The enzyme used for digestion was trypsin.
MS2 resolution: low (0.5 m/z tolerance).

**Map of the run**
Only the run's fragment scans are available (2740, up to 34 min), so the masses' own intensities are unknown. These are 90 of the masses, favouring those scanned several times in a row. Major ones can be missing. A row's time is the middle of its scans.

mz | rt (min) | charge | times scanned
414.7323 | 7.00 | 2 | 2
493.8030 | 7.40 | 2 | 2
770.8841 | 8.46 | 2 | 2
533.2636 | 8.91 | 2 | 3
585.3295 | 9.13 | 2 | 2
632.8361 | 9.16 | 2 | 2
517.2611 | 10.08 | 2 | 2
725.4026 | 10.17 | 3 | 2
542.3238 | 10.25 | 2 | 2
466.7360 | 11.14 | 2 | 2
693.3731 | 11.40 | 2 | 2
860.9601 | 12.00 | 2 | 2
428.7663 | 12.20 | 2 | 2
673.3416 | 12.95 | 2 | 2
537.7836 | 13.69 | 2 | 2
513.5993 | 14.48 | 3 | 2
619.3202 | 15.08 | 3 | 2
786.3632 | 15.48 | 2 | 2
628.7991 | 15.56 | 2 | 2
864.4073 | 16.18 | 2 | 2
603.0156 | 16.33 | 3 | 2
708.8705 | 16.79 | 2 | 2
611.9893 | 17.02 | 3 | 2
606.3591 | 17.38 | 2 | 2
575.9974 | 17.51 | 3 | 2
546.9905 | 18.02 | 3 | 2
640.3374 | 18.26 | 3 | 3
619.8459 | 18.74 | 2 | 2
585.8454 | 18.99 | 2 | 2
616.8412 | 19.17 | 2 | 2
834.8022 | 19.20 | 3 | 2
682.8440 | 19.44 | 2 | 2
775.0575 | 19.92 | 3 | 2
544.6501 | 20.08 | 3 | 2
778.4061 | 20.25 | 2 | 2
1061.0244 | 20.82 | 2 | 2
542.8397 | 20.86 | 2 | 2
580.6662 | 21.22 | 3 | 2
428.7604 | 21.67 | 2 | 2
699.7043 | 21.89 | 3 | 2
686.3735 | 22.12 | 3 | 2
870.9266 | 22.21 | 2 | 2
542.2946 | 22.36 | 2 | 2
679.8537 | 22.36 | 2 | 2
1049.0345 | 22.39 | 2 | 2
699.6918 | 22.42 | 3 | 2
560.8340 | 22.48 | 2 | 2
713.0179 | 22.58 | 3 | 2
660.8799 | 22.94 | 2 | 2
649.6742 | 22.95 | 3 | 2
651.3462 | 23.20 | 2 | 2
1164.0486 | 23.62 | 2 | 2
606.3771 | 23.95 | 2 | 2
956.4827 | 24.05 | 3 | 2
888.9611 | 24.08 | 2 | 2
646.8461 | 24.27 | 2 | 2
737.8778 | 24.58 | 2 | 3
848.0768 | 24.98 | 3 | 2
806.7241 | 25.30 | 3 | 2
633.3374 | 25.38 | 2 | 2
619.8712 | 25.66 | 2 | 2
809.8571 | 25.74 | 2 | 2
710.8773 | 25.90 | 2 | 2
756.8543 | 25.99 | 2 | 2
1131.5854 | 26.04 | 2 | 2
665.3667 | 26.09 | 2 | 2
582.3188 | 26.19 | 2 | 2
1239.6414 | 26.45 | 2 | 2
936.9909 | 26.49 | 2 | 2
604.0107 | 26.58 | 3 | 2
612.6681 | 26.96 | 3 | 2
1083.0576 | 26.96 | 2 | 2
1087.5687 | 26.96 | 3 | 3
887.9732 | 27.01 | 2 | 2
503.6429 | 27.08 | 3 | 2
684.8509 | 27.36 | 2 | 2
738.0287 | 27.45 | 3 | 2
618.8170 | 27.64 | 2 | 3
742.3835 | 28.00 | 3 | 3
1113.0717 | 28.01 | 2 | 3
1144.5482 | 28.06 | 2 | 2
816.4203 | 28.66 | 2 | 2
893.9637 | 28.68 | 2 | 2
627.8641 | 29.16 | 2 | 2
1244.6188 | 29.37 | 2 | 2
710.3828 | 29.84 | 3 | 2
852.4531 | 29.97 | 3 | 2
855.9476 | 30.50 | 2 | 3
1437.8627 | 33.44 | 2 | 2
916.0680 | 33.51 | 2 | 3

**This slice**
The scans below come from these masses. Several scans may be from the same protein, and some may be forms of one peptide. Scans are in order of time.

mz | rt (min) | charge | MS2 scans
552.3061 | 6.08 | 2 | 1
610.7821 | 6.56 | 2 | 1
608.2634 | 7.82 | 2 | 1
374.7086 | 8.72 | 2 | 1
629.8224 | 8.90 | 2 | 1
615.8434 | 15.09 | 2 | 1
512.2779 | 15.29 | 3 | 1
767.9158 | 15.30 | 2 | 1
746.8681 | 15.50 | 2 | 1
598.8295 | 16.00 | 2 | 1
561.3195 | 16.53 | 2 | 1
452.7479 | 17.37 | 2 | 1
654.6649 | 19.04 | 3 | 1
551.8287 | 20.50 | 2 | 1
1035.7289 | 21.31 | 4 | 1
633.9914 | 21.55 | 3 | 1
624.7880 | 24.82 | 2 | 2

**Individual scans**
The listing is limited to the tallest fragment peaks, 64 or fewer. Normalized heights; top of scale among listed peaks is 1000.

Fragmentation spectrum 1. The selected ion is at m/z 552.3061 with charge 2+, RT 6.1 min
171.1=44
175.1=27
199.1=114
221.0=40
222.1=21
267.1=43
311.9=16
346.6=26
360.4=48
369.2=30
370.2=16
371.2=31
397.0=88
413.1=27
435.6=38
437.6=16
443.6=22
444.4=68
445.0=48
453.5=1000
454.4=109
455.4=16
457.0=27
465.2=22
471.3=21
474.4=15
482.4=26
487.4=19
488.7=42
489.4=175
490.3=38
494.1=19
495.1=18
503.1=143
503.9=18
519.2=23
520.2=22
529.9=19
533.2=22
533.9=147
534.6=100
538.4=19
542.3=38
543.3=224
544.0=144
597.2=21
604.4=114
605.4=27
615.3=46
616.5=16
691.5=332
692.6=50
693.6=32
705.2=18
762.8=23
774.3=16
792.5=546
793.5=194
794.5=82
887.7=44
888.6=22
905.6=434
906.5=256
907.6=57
Labelled peaks:
175.1  y1+ +R
360.4  y3+ +GK
489.4  y4+ +E
604.4  y5+ +D
691.5  y6+ +S
792.5  y7+ +T
397.0  y7++
905.6  y8+ +I
453.5  y8++
503.1  y9++ +V
199.1  b2+ +VV
615.3  b6+
471.3  y4-H2O+
887.7  y8-H2O+
482.4  b5-H2O+
543.3  prec-H2O++
490.3  y4+ iso1
605.4  y5+ iso1
616.5  b6+ iso1
692.6  y6+ iso1
793.5  y7+ iso1
906.5  y8+ iso1
Proposed peptides:
1. VVITSDEGKR, probability 0.99

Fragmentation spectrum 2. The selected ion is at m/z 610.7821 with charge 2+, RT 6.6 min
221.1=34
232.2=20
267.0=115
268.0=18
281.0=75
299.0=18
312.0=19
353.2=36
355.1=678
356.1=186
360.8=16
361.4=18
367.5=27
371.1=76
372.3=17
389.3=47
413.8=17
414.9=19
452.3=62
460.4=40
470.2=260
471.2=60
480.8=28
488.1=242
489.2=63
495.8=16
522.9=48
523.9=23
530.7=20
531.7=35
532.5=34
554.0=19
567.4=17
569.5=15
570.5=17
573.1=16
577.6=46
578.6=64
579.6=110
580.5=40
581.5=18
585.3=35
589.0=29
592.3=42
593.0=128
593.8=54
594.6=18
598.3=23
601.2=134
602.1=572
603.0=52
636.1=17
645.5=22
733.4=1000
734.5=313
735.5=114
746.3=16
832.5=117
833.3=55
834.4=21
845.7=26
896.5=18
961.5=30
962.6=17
Labelled peaks:
733.4  y6+
832.5  y7+ +V
389.3  b4+
488.1  b5+ +V
585.3  b6+ +P
371.1  b4-H2O+
470.2  b5-H2O+
602.1  prec-H2O++
471.2  b5-H2O+ iso1
734.5  y6+ iso1
833.3  y7+ iso1
Proposed peptides:
1. TGTEVPM(+15.99)QEGR, probability 0.99

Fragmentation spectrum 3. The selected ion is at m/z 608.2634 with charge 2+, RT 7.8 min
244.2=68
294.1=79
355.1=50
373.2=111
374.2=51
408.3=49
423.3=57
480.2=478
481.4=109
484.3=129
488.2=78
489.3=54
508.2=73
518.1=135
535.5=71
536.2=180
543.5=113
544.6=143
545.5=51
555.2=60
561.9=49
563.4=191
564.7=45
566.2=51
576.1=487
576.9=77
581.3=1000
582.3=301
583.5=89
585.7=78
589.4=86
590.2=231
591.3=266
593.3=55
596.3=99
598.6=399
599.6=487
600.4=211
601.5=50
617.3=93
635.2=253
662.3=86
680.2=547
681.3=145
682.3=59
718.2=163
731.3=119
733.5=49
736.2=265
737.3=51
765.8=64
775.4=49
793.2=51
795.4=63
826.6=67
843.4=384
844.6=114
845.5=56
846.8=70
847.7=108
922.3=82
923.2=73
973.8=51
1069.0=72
Labelled peaks:
294.1  y2+ +M(+15.99)K
423.3  y3+ +E
480.2  y4+ +G
581.3  y5+ +T
680.2  y6+ +V
843.4  y7+ +Y
244.2  b3+ +AGD
373.2  b4+ +E
536.2  b5+ +Y
635.2  b6+ +V
736.2  b7+ +T
793.2  b8+ +G
922.3  b9+ +E
563.4  y5-H2O+
662.3  y6-H2O+
355.1  b4-H2O+
617.3  b6-H2O+
775.4  b8-H2O+
508.2  a5+
599.6  prec-H2O++
481.4  y4+ iso1
582.3  y5+ iso1
681.3  y6+ iso1
737.3  b7+ iso1
844.6  y7+ iso1
Proposed peptides:
1. AGDEYVTGEM(+15.99)K, probability 0.99

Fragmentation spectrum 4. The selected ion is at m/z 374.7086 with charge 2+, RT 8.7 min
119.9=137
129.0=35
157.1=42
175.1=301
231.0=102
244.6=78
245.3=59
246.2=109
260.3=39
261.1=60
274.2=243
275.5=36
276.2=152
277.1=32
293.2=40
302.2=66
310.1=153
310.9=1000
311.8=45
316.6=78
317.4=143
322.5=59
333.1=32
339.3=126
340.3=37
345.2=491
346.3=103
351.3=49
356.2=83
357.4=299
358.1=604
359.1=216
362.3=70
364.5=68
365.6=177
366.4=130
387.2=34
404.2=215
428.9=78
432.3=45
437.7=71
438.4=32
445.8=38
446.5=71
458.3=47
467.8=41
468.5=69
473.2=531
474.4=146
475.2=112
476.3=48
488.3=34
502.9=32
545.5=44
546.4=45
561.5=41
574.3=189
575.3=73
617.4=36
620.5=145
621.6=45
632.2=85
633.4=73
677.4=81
Labelled peaks:
175.1  y1+ +R
274.2  y2+ +V
345.2  y3+ +A
473.2  y4+ +Q
620.5  y5+ +F
310.9  y5++
677.4  y6+ +G
339.3  y6++
129.0  b2+ +AG
276.2  b3+ +F
404.2  b4+ +Q
574.3  b6+ +AV
157.1  y1-H2O+
387.2  b4-NH3+
458.3  b5-NH3+
365.6  prec-H2O++
119.9  imm. F
474.4  y4+ iso1
575.3  b6+ iso1
621.6  y5+ iso1
Proposed peptides:
1. AGFQAVR, probability 0.99

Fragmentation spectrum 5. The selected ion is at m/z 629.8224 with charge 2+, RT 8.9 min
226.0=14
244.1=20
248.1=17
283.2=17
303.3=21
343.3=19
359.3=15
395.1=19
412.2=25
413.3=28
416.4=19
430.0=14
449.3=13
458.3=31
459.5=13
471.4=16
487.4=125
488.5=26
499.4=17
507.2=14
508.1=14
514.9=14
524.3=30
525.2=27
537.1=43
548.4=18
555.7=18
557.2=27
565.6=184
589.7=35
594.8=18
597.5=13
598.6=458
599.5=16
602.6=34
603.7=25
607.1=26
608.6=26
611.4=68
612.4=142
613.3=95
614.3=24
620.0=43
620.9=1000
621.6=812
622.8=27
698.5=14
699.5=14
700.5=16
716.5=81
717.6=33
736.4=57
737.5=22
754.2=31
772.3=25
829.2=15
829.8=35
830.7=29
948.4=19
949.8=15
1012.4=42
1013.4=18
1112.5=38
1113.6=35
Labelled peaks:
303.3  y2+ +RK
487.4  y4+ +AL
602.6  y5+ +D
716.5  y6+ +N
829.8  y7+ +I
537.1  y9++ +NE
565.6  y10++ +G
772.3  b7+
412.2  b4-H2O+
413.3  b4-NH3+
620.9  prec-H2O++
488.5  y4+ iso1
717.6  y6+ iso1
Proposed peptides:
1. EGNEINDALRK, probability 0.99

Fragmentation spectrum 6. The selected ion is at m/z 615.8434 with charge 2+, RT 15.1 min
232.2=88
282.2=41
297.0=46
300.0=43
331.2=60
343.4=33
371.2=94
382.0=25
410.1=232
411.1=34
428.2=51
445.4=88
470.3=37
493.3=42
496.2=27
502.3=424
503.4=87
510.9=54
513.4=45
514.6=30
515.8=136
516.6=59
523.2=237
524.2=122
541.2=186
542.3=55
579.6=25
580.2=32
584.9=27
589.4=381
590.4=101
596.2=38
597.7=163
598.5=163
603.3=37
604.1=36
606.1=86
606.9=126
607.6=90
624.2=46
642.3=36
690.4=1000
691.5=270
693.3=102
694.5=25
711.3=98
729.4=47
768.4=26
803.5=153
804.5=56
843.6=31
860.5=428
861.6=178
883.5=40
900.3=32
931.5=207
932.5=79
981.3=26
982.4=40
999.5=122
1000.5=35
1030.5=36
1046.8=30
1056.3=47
Labelled peaks: none
Proposed peptides: no reliable match

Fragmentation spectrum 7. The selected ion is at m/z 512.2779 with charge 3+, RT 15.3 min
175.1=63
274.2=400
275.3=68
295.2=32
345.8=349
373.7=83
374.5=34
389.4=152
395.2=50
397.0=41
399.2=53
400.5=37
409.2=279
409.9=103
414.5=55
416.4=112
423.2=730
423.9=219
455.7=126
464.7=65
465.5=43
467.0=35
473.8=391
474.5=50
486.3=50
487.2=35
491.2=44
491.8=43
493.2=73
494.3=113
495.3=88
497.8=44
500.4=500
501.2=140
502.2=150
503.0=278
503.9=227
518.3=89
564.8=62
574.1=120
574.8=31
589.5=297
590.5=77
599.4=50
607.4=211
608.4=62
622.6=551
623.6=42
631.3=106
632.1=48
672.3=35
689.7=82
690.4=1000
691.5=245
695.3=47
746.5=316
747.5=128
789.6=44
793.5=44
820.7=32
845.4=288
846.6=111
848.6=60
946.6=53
Labelled peaks:
175.1  y1+ +R
274.2  y2+ +V
389.4  y3+ +D
518.3  y4+ +E
589.5  y5+ +A
295.2  y5++
690.4  y6+ +T
345.8  y6++
789.6  y7+ +V
395.2  y7++
599.4  b6+
746.5  b7+ +F
373.7  b7++
845.4  b8+ +V
423.2  b8++
946.6  b9+ +T
473.8  b9++
574.1  b11++ +AE
631.3  b12++ +D
622.6  b12-H2O++
500.4  b10-H2O++ or y4-H2O+
590.5  y5+ iso1
691.5  y6+ iso1
747.5  b7+ iso1
846.6  b8+ iso1
Proposed peptides:
1. KGVSINFVTAEDVR, probability 0.99

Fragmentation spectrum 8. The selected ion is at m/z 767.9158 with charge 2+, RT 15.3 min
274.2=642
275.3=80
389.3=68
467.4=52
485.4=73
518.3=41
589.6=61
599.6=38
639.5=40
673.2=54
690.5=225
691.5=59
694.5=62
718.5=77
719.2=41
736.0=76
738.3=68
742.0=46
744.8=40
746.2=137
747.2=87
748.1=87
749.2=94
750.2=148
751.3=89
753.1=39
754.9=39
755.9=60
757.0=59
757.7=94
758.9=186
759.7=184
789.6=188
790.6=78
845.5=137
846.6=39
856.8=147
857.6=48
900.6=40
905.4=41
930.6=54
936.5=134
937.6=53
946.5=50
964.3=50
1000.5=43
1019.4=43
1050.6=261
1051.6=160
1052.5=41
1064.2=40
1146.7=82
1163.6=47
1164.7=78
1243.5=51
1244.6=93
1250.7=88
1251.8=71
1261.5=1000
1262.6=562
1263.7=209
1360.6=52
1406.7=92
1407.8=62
The same neutral mass as scan 7, in a different charge state and at about the same time. The peaks in common include scan 7's b8+, b9+, y2+, y3+, y4+, y6+ and y7+.
Labelled peaks:
274.2  y2+ +VR
389.3  y3+ +D
518.3  y4+ +E
690.5  y6+ +TA
789.6  y7+ +V
936.5  y8+ +F
1050.6  y9+ +N
1163.6  y10+ +I
1250.7  y11+ +S
1406.7  y13+ +GV
485.4  b5+
845.5  b8+ +NFV
946.5  b9+ +T
1146.7  b11+ +AE
1261.5  b12+ +D
467.4  b5-H2O+
1000.5  b10-NH3+
1244.6  b12-NH3+
718.5  a7+
758.9  prec-H2O++
691.5  y6+ iso1
790.6  y7+ iso1
846.6  b8+ iso1
937.6  y8+ iso1
1051.6  y9+ iso1
1251.8  y11+ iso1
1262.6  b12+ iso1
1407.8  y13+ iso1
Proposed peptides:
1. KGVSINFVTAEDVR, probability 0.99

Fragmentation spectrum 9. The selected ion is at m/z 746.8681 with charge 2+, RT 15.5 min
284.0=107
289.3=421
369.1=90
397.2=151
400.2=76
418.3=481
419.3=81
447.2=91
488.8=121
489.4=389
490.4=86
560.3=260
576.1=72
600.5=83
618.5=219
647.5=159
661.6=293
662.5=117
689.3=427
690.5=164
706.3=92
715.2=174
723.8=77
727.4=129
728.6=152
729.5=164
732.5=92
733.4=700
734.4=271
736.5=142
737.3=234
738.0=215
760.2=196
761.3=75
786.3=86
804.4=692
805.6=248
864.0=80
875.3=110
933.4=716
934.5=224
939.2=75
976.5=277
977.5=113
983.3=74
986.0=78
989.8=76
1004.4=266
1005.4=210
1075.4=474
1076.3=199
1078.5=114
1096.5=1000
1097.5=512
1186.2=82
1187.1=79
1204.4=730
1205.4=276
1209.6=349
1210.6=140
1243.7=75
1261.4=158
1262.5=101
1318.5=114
Labelled peaks:
289.3  y3+ +GGR
418.3  y4+ +E
489.4  y5+ +A
618.5  y6+ +E
733.4  y7+ +D
804.4  y8+ +A
933.4  y9+ +E
1096.5  y10+ +Y
1209.6  y11+ +I
397.2  b4+
560.3  b5+ +Y
689.3  b6+ +E
1004.4  b9+ +ADE
1075.4  b10+ +A
1204.4  b11+ +E
1318.5  b13+ +GG
400.2  y4-H2O+
715.2  y7-H2O+
786.3  y8-H2O+
1078.5  y10-H2O+
1243.7  b12-H2O+
738.0  prec-H2O++
419.3  y4+ iso1
490.4  y5+ iso1
734.4  y7+ iso1
934.5  y9+ iso1
1005.4  b9+ iso1
1076.3  b10+ iso1
1097.5  y10+ iso1
1205.4  b11+ iso1
1210.6  y11+ iso1
Proposed peptides:
1. VAIIYEADEAEGGR, probability 0.99

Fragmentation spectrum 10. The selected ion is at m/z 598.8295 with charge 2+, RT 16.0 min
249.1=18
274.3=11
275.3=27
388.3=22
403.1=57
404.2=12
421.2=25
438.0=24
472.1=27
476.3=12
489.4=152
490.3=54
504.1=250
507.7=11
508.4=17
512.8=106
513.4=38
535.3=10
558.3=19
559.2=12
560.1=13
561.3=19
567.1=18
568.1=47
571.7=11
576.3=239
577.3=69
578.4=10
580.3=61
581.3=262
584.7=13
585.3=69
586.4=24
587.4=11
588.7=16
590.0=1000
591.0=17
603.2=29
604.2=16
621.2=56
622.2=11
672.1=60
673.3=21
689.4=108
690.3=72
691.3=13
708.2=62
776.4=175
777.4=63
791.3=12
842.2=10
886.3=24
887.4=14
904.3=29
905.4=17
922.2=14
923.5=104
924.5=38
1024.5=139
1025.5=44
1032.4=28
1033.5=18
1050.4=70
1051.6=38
Labelled peaks:
275.3  y2+ +QK
388.3  y3+ +L
489.4  y4+ +T
576.3  y5+ +S
689.4  y6+ +I
776.4  y7+ +S
923.5  y8+ +F
1024.5  y9+ +T
512.8  y9++
421.2  b4+
621.2  b6+ +SI
708.2  b7+ +S
1050.4  b10+ +TLQ
403.1  b4-H2O+
603.2  b6-H2O+
1032.4  b10-H2O+
504.1  y9-H2O++ or y9-NH3++
590.0  prec-H2O++
404.2  b4-H2O+ iso1
490.3  y4+ iso1
577.3  y5+ iso1
622.2  b6+ iso1
777.4  y7+ iso1
924.5  y8+ iso1
1025.5  y9+ iso1
1051.6  b10+ iso1
Proposed peptides:
1. TATFSISTLQK, probability 0.99

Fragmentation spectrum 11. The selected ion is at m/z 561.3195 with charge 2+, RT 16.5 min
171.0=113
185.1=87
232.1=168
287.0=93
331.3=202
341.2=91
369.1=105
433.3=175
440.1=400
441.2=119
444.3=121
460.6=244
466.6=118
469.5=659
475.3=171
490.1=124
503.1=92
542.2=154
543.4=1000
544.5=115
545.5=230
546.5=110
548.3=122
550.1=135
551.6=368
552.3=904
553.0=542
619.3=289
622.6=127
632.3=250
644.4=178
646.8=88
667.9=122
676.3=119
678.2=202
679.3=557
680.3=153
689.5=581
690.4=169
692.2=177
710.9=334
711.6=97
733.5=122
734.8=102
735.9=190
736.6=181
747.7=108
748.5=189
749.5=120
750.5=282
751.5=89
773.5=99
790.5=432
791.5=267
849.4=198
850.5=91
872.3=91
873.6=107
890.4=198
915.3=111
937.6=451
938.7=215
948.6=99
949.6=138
Labelled peaks: none
Proposed peptides: no peptide assigned

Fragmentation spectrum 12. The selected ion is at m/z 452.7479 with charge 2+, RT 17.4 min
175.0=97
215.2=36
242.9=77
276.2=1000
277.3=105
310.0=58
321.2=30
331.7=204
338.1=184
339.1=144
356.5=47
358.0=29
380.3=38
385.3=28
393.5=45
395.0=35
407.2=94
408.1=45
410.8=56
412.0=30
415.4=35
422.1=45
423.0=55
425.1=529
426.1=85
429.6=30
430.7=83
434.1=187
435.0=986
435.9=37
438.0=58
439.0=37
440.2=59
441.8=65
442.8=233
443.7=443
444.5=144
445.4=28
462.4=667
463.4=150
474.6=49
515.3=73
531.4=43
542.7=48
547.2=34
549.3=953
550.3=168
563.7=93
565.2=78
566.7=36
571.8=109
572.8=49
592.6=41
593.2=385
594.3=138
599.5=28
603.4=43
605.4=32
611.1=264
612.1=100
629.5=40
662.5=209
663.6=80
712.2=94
Labelled peaks:
175.0  y1+ +R
276.2  y2+ +T
462.4  y3+ +W
549.3  y4+ +S
662.5  y5+ +L
331.7  y5++
629.5  b5+
531.4  y4-H2O+
338.1  b3-H2O+
215.2  a2+
443.7  prec-H2O++
463.4  y3+ iso1
550.3  y4+ iso1
663.6  y5+ iso1
Proposed peptides:
1. ELLSWTR, probability 0.98

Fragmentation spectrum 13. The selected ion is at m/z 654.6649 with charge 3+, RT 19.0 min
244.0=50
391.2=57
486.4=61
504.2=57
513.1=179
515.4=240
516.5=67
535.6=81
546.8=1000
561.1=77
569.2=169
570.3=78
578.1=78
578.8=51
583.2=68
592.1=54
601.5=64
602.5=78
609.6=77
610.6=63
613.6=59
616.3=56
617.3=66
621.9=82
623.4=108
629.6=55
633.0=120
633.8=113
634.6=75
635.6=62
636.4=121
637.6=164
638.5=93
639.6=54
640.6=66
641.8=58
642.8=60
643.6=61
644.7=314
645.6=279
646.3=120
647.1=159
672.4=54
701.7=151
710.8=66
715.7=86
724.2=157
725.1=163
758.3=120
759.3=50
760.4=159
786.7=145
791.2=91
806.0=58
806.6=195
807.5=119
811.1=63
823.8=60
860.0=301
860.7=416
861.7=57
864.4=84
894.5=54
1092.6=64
Labelled peaks:
515.4  y5+
864.4  y8+ +GYE
601.5  y11++ +SHL
701.7  y13++ +IS
758.3  y14++ +L
786.7  y15++ +G
860.0  y16++ +F
391.2  b3+ +NEF
724.2  b13++
894.5  b17++
715.7  b13-H2O++
644.7  y12++ or y6+
516.5  y5+ iso1
Proposed peptides:
1. NEFGLISSHLGYEPVGSR, probability 0.99

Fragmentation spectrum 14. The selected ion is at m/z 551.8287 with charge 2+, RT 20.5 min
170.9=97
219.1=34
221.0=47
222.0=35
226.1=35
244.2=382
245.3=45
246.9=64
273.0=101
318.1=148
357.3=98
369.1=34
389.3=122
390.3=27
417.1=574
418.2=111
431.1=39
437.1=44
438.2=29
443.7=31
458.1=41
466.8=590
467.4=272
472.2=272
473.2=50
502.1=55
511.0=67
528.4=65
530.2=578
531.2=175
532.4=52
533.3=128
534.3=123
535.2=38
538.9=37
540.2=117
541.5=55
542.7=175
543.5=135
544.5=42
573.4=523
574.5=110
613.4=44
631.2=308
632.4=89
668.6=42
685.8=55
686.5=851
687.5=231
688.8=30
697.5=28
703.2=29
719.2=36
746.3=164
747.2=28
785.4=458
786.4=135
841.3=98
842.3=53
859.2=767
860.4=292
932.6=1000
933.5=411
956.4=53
Labelled peaks:
244.2  y2+ +PK
357.3  y3+ +L
472.2  y4+ +D
573.4  y5+ +T
686.5  y6+ +I
785.4  y7+ +V
932.6  y8+ +F
466.8  y8++
170.9  b2+ +AV
318.1  b3+ +F
417.1  b4+ +V
530.2  b5+ +I
631.2  b6+ +T
746.3  b7+ +D
859.2  b8+ +L
956.4  b9+ +P
226.1  y2-H2O+
613.4  b6-H2O+
841.3  b8-H2O+
389.3  a4+
542.7  prec-H2O++
418.2  b4+ iso1
473.2  y4+ iso1
531.2  b5+ iso1
574.5  y5+ iso1
632.4  b6+ iso1
687.5  y6+ iso1
747.2  b7+ iso1
786.4  y7+ iso1
842.3  b8-H2O+ iso1
860.4  b8+ iso1
933.5  y8+ iso1
Proposed peptides:
1. AVFVITDLPK, probability 0.99

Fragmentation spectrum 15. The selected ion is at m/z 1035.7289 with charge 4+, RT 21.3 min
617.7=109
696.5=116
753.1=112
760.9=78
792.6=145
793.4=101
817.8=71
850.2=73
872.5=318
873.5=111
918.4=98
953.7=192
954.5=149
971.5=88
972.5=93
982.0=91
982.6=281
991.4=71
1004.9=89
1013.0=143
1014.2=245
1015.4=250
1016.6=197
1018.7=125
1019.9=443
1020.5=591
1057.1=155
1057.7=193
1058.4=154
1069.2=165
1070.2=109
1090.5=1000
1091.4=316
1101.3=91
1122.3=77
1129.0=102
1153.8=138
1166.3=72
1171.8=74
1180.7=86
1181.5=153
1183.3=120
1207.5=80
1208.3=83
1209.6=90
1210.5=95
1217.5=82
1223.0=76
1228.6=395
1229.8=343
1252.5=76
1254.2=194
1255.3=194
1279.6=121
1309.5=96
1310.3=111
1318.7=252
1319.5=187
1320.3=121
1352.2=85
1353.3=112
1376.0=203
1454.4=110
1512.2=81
Labelled peaks:
972.5  y8+
792.6  y13++
850.2  y14++ +D
1153.8  y19++
1210.5  y20++ +N
1254.2  y21++ +S
1318.7  y22++ +E
982.0  y25+++ +GHI
1090.5  y28+++ +VPE
1228.6  y32+++
872.5  b8+
971.5  b9+ +V
696.5  b13++
753.1  b14++ +I
817.8  b15++ +E
954.5  b9-NH3+ or y8-H2O+
1057.1  b19++ or b28+++
1309.5  y34+++ or y22-H2O++
873.5  b8+ iso1
Proposed peptides:
1. (+42.01)-ATDKGLEDVPEGHIESNYDETVDSFDDM(+15.99)NLKSELLR, probability 0.98

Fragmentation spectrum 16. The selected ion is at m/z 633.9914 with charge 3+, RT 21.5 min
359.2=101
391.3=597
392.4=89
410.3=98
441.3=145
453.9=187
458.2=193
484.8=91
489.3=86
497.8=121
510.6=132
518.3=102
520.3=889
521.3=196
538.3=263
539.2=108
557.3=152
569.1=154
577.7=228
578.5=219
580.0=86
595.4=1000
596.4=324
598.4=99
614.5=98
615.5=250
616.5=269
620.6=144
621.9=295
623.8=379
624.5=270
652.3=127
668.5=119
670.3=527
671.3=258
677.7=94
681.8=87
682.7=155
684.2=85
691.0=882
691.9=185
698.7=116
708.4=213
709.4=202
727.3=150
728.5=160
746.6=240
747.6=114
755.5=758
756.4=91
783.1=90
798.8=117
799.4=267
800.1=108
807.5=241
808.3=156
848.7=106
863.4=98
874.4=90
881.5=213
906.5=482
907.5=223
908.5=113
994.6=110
Labelled peaks:
391.3  y3+ +SER
520.3  y4+ +E
906.5  y7+ +C(+57.02)LL
510.6  y8++ +L
410.3  b4+
881.5  b8+
441.3  b8++
994.6  b9+ +L
497.8  b9++
691.0  b12++ +C(+57.02)LL
755.5  b13++ +E
728.5  y6-H2O+
392.4  y3+ iso1
907.5  y7+ iso1
Proposed peptides:
1. GPVRENDILC(+57.02)LLESER, probability 0.99

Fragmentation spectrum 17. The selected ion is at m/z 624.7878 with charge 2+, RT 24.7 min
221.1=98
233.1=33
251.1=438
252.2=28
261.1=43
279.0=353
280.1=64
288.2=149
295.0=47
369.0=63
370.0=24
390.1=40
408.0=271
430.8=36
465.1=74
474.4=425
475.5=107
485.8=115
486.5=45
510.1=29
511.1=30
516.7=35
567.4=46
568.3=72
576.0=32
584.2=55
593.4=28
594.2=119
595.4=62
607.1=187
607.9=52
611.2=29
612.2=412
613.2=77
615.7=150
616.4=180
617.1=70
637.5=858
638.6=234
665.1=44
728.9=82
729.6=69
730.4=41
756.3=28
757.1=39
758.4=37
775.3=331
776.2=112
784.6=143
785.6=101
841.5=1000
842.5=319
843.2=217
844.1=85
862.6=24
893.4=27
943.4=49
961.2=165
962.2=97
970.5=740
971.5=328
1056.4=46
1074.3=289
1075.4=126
Labelled peaks:
288.2  y2+ +IR
474.4  y3+ +W
637.5  y4+ +Y
784.6  y5+ +F
841.5  y6+ +G
970.5  y7+ +E
485.8  y7++
567.4  y8++ +Y
279.0  b2+ +DY
408.0  b3+ +E
465.1  b4+ +G
612.2  b5+ +F
775.3  b6+ +Y
961.2  b7+ +W
1074.3  b8+ +I
261.1  b2-H2O+
390.1  b3-H2O+
594.2  b5-H2O+
943.4  b7-H2O+
1056.4  b8-H2O+
251.1  a2+
615.7  prec-H2O++
475.5  y3+ iso1
595.4  b5-H2O+ iso1
613.2  b5+ iso1
638.6  y4+ iso1
776.2  b6+ iso1
842.5  y6+ iso1
962.2  b7+ iso1
971.5  y7+ iso1
1075.4  b8+ iso1
Proposed peptides:
1. DYEGFYWIR, probability 0.99

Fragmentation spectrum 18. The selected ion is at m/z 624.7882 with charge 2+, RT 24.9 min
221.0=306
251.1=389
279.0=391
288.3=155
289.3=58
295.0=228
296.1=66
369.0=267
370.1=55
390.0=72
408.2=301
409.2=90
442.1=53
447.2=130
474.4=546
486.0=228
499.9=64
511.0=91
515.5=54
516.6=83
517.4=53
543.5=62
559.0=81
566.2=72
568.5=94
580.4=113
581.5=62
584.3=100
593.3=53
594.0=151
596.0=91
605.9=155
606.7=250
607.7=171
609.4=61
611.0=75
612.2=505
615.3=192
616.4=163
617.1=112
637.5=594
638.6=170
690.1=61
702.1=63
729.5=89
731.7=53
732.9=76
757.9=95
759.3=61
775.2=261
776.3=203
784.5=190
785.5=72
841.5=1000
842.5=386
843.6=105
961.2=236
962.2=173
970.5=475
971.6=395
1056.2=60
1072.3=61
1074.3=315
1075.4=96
Same precursor as scan 17 and at about the same time. Shared peaks include that scan's b8+, y2+, y3+, y4+, y5+, y6+, y7+ and y7++.
Labelled peaks:
288.3  y2+ +IR
474.4  y3+ +W
637.5  y4+ +Y
784.5  y5+ +F
841.5  y6+ +G
970.5  y7+ +E
486.0  y7++
279.0  b2+ +DY
408.2  b3+ +E
612.2  b5+ +GF
775.2  b6+ +Y
961.2  b7+ +W
1074.3  b8+ +I
390.0  b3-H2O+
447.2  b4-H2O+
251.1  a2+
409.2  b3+ iso1
638.6  y4+ iso1
785.5  y5+ iso1
842.5  y6+ iso1
962.2  b7+ iso1
1075.4  b8+ iso1
Proposed peptides:
1. DYEGFYWIR, probability 0.99

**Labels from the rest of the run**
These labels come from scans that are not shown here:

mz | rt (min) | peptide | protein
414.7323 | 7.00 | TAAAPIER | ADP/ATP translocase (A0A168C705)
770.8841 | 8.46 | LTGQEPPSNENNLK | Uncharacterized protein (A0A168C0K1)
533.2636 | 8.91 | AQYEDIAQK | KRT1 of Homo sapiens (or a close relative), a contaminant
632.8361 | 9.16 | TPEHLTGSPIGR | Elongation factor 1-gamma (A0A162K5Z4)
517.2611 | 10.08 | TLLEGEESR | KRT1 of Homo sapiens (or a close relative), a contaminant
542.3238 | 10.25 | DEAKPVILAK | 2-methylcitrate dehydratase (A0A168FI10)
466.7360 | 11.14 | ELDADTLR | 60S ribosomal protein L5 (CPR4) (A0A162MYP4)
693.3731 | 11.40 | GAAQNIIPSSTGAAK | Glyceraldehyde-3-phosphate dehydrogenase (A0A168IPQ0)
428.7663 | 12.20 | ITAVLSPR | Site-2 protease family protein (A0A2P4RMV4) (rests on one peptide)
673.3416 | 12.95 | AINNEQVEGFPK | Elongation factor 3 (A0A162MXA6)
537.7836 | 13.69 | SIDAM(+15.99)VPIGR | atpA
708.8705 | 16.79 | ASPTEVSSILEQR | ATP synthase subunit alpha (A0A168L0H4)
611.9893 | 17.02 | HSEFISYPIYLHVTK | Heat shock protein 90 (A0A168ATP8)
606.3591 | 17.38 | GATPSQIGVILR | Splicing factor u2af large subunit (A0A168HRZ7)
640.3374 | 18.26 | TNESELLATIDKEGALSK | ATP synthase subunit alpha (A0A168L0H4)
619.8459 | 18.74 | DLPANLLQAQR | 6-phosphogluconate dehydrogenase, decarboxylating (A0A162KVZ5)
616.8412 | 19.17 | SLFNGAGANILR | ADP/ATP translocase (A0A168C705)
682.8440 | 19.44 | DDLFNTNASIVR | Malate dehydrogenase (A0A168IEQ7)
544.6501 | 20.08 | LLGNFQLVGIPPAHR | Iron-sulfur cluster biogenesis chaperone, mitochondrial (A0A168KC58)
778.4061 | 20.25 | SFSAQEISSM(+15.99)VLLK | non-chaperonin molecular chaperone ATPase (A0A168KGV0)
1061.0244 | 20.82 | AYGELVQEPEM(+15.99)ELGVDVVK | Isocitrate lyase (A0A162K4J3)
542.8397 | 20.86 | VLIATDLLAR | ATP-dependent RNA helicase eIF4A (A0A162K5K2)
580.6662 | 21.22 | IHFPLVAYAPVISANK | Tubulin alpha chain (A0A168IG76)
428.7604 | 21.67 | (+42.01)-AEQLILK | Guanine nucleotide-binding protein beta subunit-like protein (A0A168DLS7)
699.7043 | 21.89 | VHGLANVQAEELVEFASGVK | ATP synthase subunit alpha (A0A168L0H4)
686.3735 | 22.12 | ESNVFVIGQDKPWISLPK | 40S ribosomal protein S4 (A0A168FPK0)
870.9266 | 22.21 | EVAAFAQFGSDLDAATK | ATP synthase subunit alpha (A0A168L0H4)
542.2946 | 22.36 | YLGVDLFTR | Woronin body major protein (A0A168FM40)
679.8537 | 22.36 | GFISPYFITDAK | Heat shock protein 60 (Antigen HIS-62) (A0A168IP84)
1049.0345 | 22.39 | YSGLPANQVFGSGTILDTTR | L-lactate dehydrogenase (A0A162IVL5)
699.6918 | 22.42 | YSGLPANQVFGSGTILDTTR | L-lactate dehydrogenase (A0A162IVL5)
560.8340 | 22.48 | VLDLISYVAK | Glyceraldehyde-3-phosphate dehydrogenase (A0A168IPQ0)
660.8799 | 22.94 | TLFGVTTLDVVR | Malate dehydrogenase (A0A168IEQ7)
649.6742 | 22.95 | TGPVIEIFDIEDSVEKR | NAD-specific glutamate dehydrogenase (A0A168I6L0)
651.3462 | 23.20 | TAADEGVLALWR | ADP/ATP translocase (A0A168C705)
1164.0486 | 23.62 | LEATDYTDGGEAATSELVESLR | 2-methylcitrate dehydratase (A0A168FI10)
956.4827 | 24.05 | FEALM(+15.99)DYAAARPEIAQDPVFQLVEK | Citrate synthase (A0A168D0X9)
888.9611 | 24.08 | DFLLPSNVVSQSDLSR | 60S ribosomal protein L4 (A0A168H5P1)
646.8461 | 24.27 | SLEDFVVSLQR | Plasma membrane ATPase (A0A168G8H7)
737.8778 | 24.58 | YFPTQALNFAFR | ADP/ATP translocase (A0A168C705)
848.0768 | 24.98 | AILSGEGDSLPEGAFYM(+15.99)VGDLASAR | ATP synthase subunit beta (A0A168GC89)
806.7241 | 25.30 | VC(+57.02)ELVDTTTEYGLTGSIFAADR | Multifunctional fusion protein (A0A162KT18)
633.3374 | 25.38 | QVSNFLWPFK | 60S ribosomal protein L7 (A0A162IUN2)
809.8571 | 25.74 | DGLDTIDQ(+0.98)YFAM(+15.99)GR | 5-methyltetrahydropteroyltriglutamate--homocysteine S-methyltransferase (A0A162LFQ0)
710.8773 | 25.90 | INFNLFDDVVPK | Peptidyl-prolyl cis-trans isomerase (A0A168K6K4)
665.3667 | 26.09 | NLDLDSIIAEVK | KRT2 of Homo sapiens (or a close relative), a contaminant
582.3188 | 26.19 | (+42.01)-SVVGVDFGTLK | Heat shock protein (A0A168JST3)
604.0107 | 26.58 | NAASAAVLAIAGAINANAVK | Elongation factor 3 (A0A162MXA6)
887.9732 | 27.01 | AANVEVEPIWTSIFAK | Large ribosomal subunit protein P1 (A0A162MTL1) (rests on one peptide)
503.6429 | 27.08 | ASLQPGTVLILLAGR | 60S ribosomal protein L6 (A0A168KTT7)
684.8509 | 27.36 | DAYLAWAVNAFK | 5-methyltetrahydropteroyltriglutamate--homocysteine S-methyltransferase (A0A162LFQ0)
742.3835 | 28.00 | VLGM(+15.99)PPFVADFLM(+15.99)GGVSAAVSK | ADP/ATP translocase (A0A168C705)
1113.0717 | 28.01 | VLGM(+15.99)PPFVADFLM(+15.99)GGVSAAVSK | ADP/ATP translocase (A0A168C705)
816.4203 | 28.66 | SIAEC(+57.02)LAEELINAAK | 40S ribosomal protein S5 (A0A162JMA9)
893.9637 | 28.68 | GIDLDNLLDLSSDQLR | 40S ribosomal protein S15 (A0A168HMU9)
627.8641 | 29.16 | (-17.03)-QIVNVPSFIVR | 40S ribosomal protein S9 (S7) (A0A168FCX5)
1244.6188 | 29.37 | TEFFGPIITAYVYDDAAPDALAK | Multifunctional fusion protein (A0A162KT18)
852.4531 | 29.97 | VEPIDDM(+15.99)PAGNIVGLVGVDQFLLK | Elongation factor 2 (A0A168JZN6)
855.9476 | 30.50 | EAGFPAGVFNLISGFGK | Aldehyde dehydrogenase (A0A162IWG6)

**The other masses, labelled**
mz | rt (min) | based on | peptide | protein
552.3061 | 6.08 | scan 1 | VVITSDEGKR | Acetyl-coenzyme A synthetase (A0A162K0H8)
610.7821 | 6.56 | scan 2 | TGTEVPM(+15.99)QEGR | Acetyl-coenzyme A synthetase (A0A162K0H8)
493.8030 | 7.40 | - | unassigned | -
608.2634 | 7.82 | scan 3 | AGDEYVTGEM(+15.99)K | Acetyl-coenzyme A synthetase (A0A162K0H8)
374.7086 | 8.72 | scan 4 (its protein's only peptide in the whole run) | AGFQAVR | Probable beta-glucosidase btgE (A0A168IS71) (rests on one peptide)
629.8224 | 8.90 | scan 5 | EGNEINDALRK | Acetyl-coenzyme A synthetase (A0A162K0H8)
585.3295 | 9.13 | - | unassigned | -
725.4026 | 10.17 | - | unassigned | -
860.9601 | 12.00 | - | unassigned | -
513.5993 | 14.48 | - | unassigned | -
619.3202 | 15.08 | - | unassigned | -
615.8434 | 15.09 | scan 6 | unassigned | -
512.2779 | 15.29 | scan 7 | KGVSINFVTAEDVR | ATP-dependent RNA helicase eIF4A (A0A162K5K2)
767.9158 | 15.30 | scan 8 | KGVSINFVTAEDVR | ATP-dependent RNA helicase eIF4A (A0A162K5K2)
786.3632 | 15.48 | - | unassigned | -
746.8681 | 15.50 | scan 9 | VAIIYEADEAEGGR | Acetyl-coenzyme A synthetase (A0A162K0H8)
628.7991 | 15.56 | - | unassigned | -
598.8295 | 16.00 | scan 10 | TATFSISTLQK | ATP-dependent RNA helicase eIF4A (A0A162K5K2)
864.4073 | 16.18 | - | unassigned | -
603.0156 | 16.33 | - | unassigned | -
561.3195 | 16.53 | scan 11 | unassigned | -
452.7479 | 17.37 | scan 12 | ELLSWTR | Acetyl-coenzyme A synthetase (A0A162K0H8)
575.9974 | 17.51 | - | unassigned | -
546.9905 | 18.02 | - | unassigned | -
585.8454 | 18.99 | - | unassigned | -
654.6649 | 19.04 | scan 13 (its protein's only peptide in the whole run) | NEFGLISSHLGYEPVGSR | Oxoglutarate/iron-dependent oxygenase (A0A168DP07) (rests on one peptide)
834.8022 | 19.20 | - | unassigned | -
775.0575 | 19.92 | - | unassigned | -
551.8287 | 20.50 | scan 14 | AVFVITDLPK | Acetyl-coenzyme A synthetase (A0A162K0H8)
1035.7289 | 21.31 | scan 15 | (+42.01)-ATDKGLEDVPEGHIESNYDETVDSFDDM(+15.99)NLKSELLR | ATP-dependent RNA helicase eIF4A (A0A162K5K2)
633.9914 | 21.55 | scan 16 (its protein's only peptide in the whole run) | GPVRENDILC(+57.02)LLESER | Ribosomal protein S28e (A0A168FIH9) (rests on one peptide)
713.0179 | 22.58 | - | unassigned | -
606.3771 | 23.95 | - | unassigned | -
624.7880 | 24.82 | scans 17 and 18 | DYEGFYWIR | Acetyl-coenzyme A synthetase (A0A162K0H8)
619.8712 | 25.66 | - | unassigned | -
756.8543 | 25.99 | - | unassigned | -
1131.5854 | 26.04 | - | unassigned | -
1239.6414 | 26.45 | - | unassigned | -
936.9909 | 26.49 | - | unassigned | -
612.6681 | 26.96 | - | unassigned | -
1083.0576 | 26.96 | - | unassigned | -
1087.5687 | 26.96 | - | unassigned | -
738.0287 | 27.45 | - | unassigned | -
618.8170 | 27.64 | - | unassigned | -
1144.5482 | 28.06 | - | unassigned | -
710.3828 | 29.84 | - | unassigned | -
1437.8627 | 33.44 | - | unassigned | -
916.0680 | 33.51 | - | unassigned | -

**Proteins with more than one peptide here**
- Scans 1, 2, 3, 5, 9, 12, 14, 17 and 18: 8 peptides of Acetyl-coenzyme A synthetase (LEL_05856, A0A162K0H8, Akanthomyces lecanii). These scans cover residues 58-64, 105-118, 194-203, 233-243, 377-387, 516-524, 578-588 and 606-615 of its 663 residues.
- Scans 7, 8, 10 and 15: 3 peptides of ATP-dependent RNA helicase eIF4A (LEL_05045, A0A162K5K2, Akanthomyces lecanii). These scans cover residues 2-37, 75-85 and 360-373 of its 397 residues.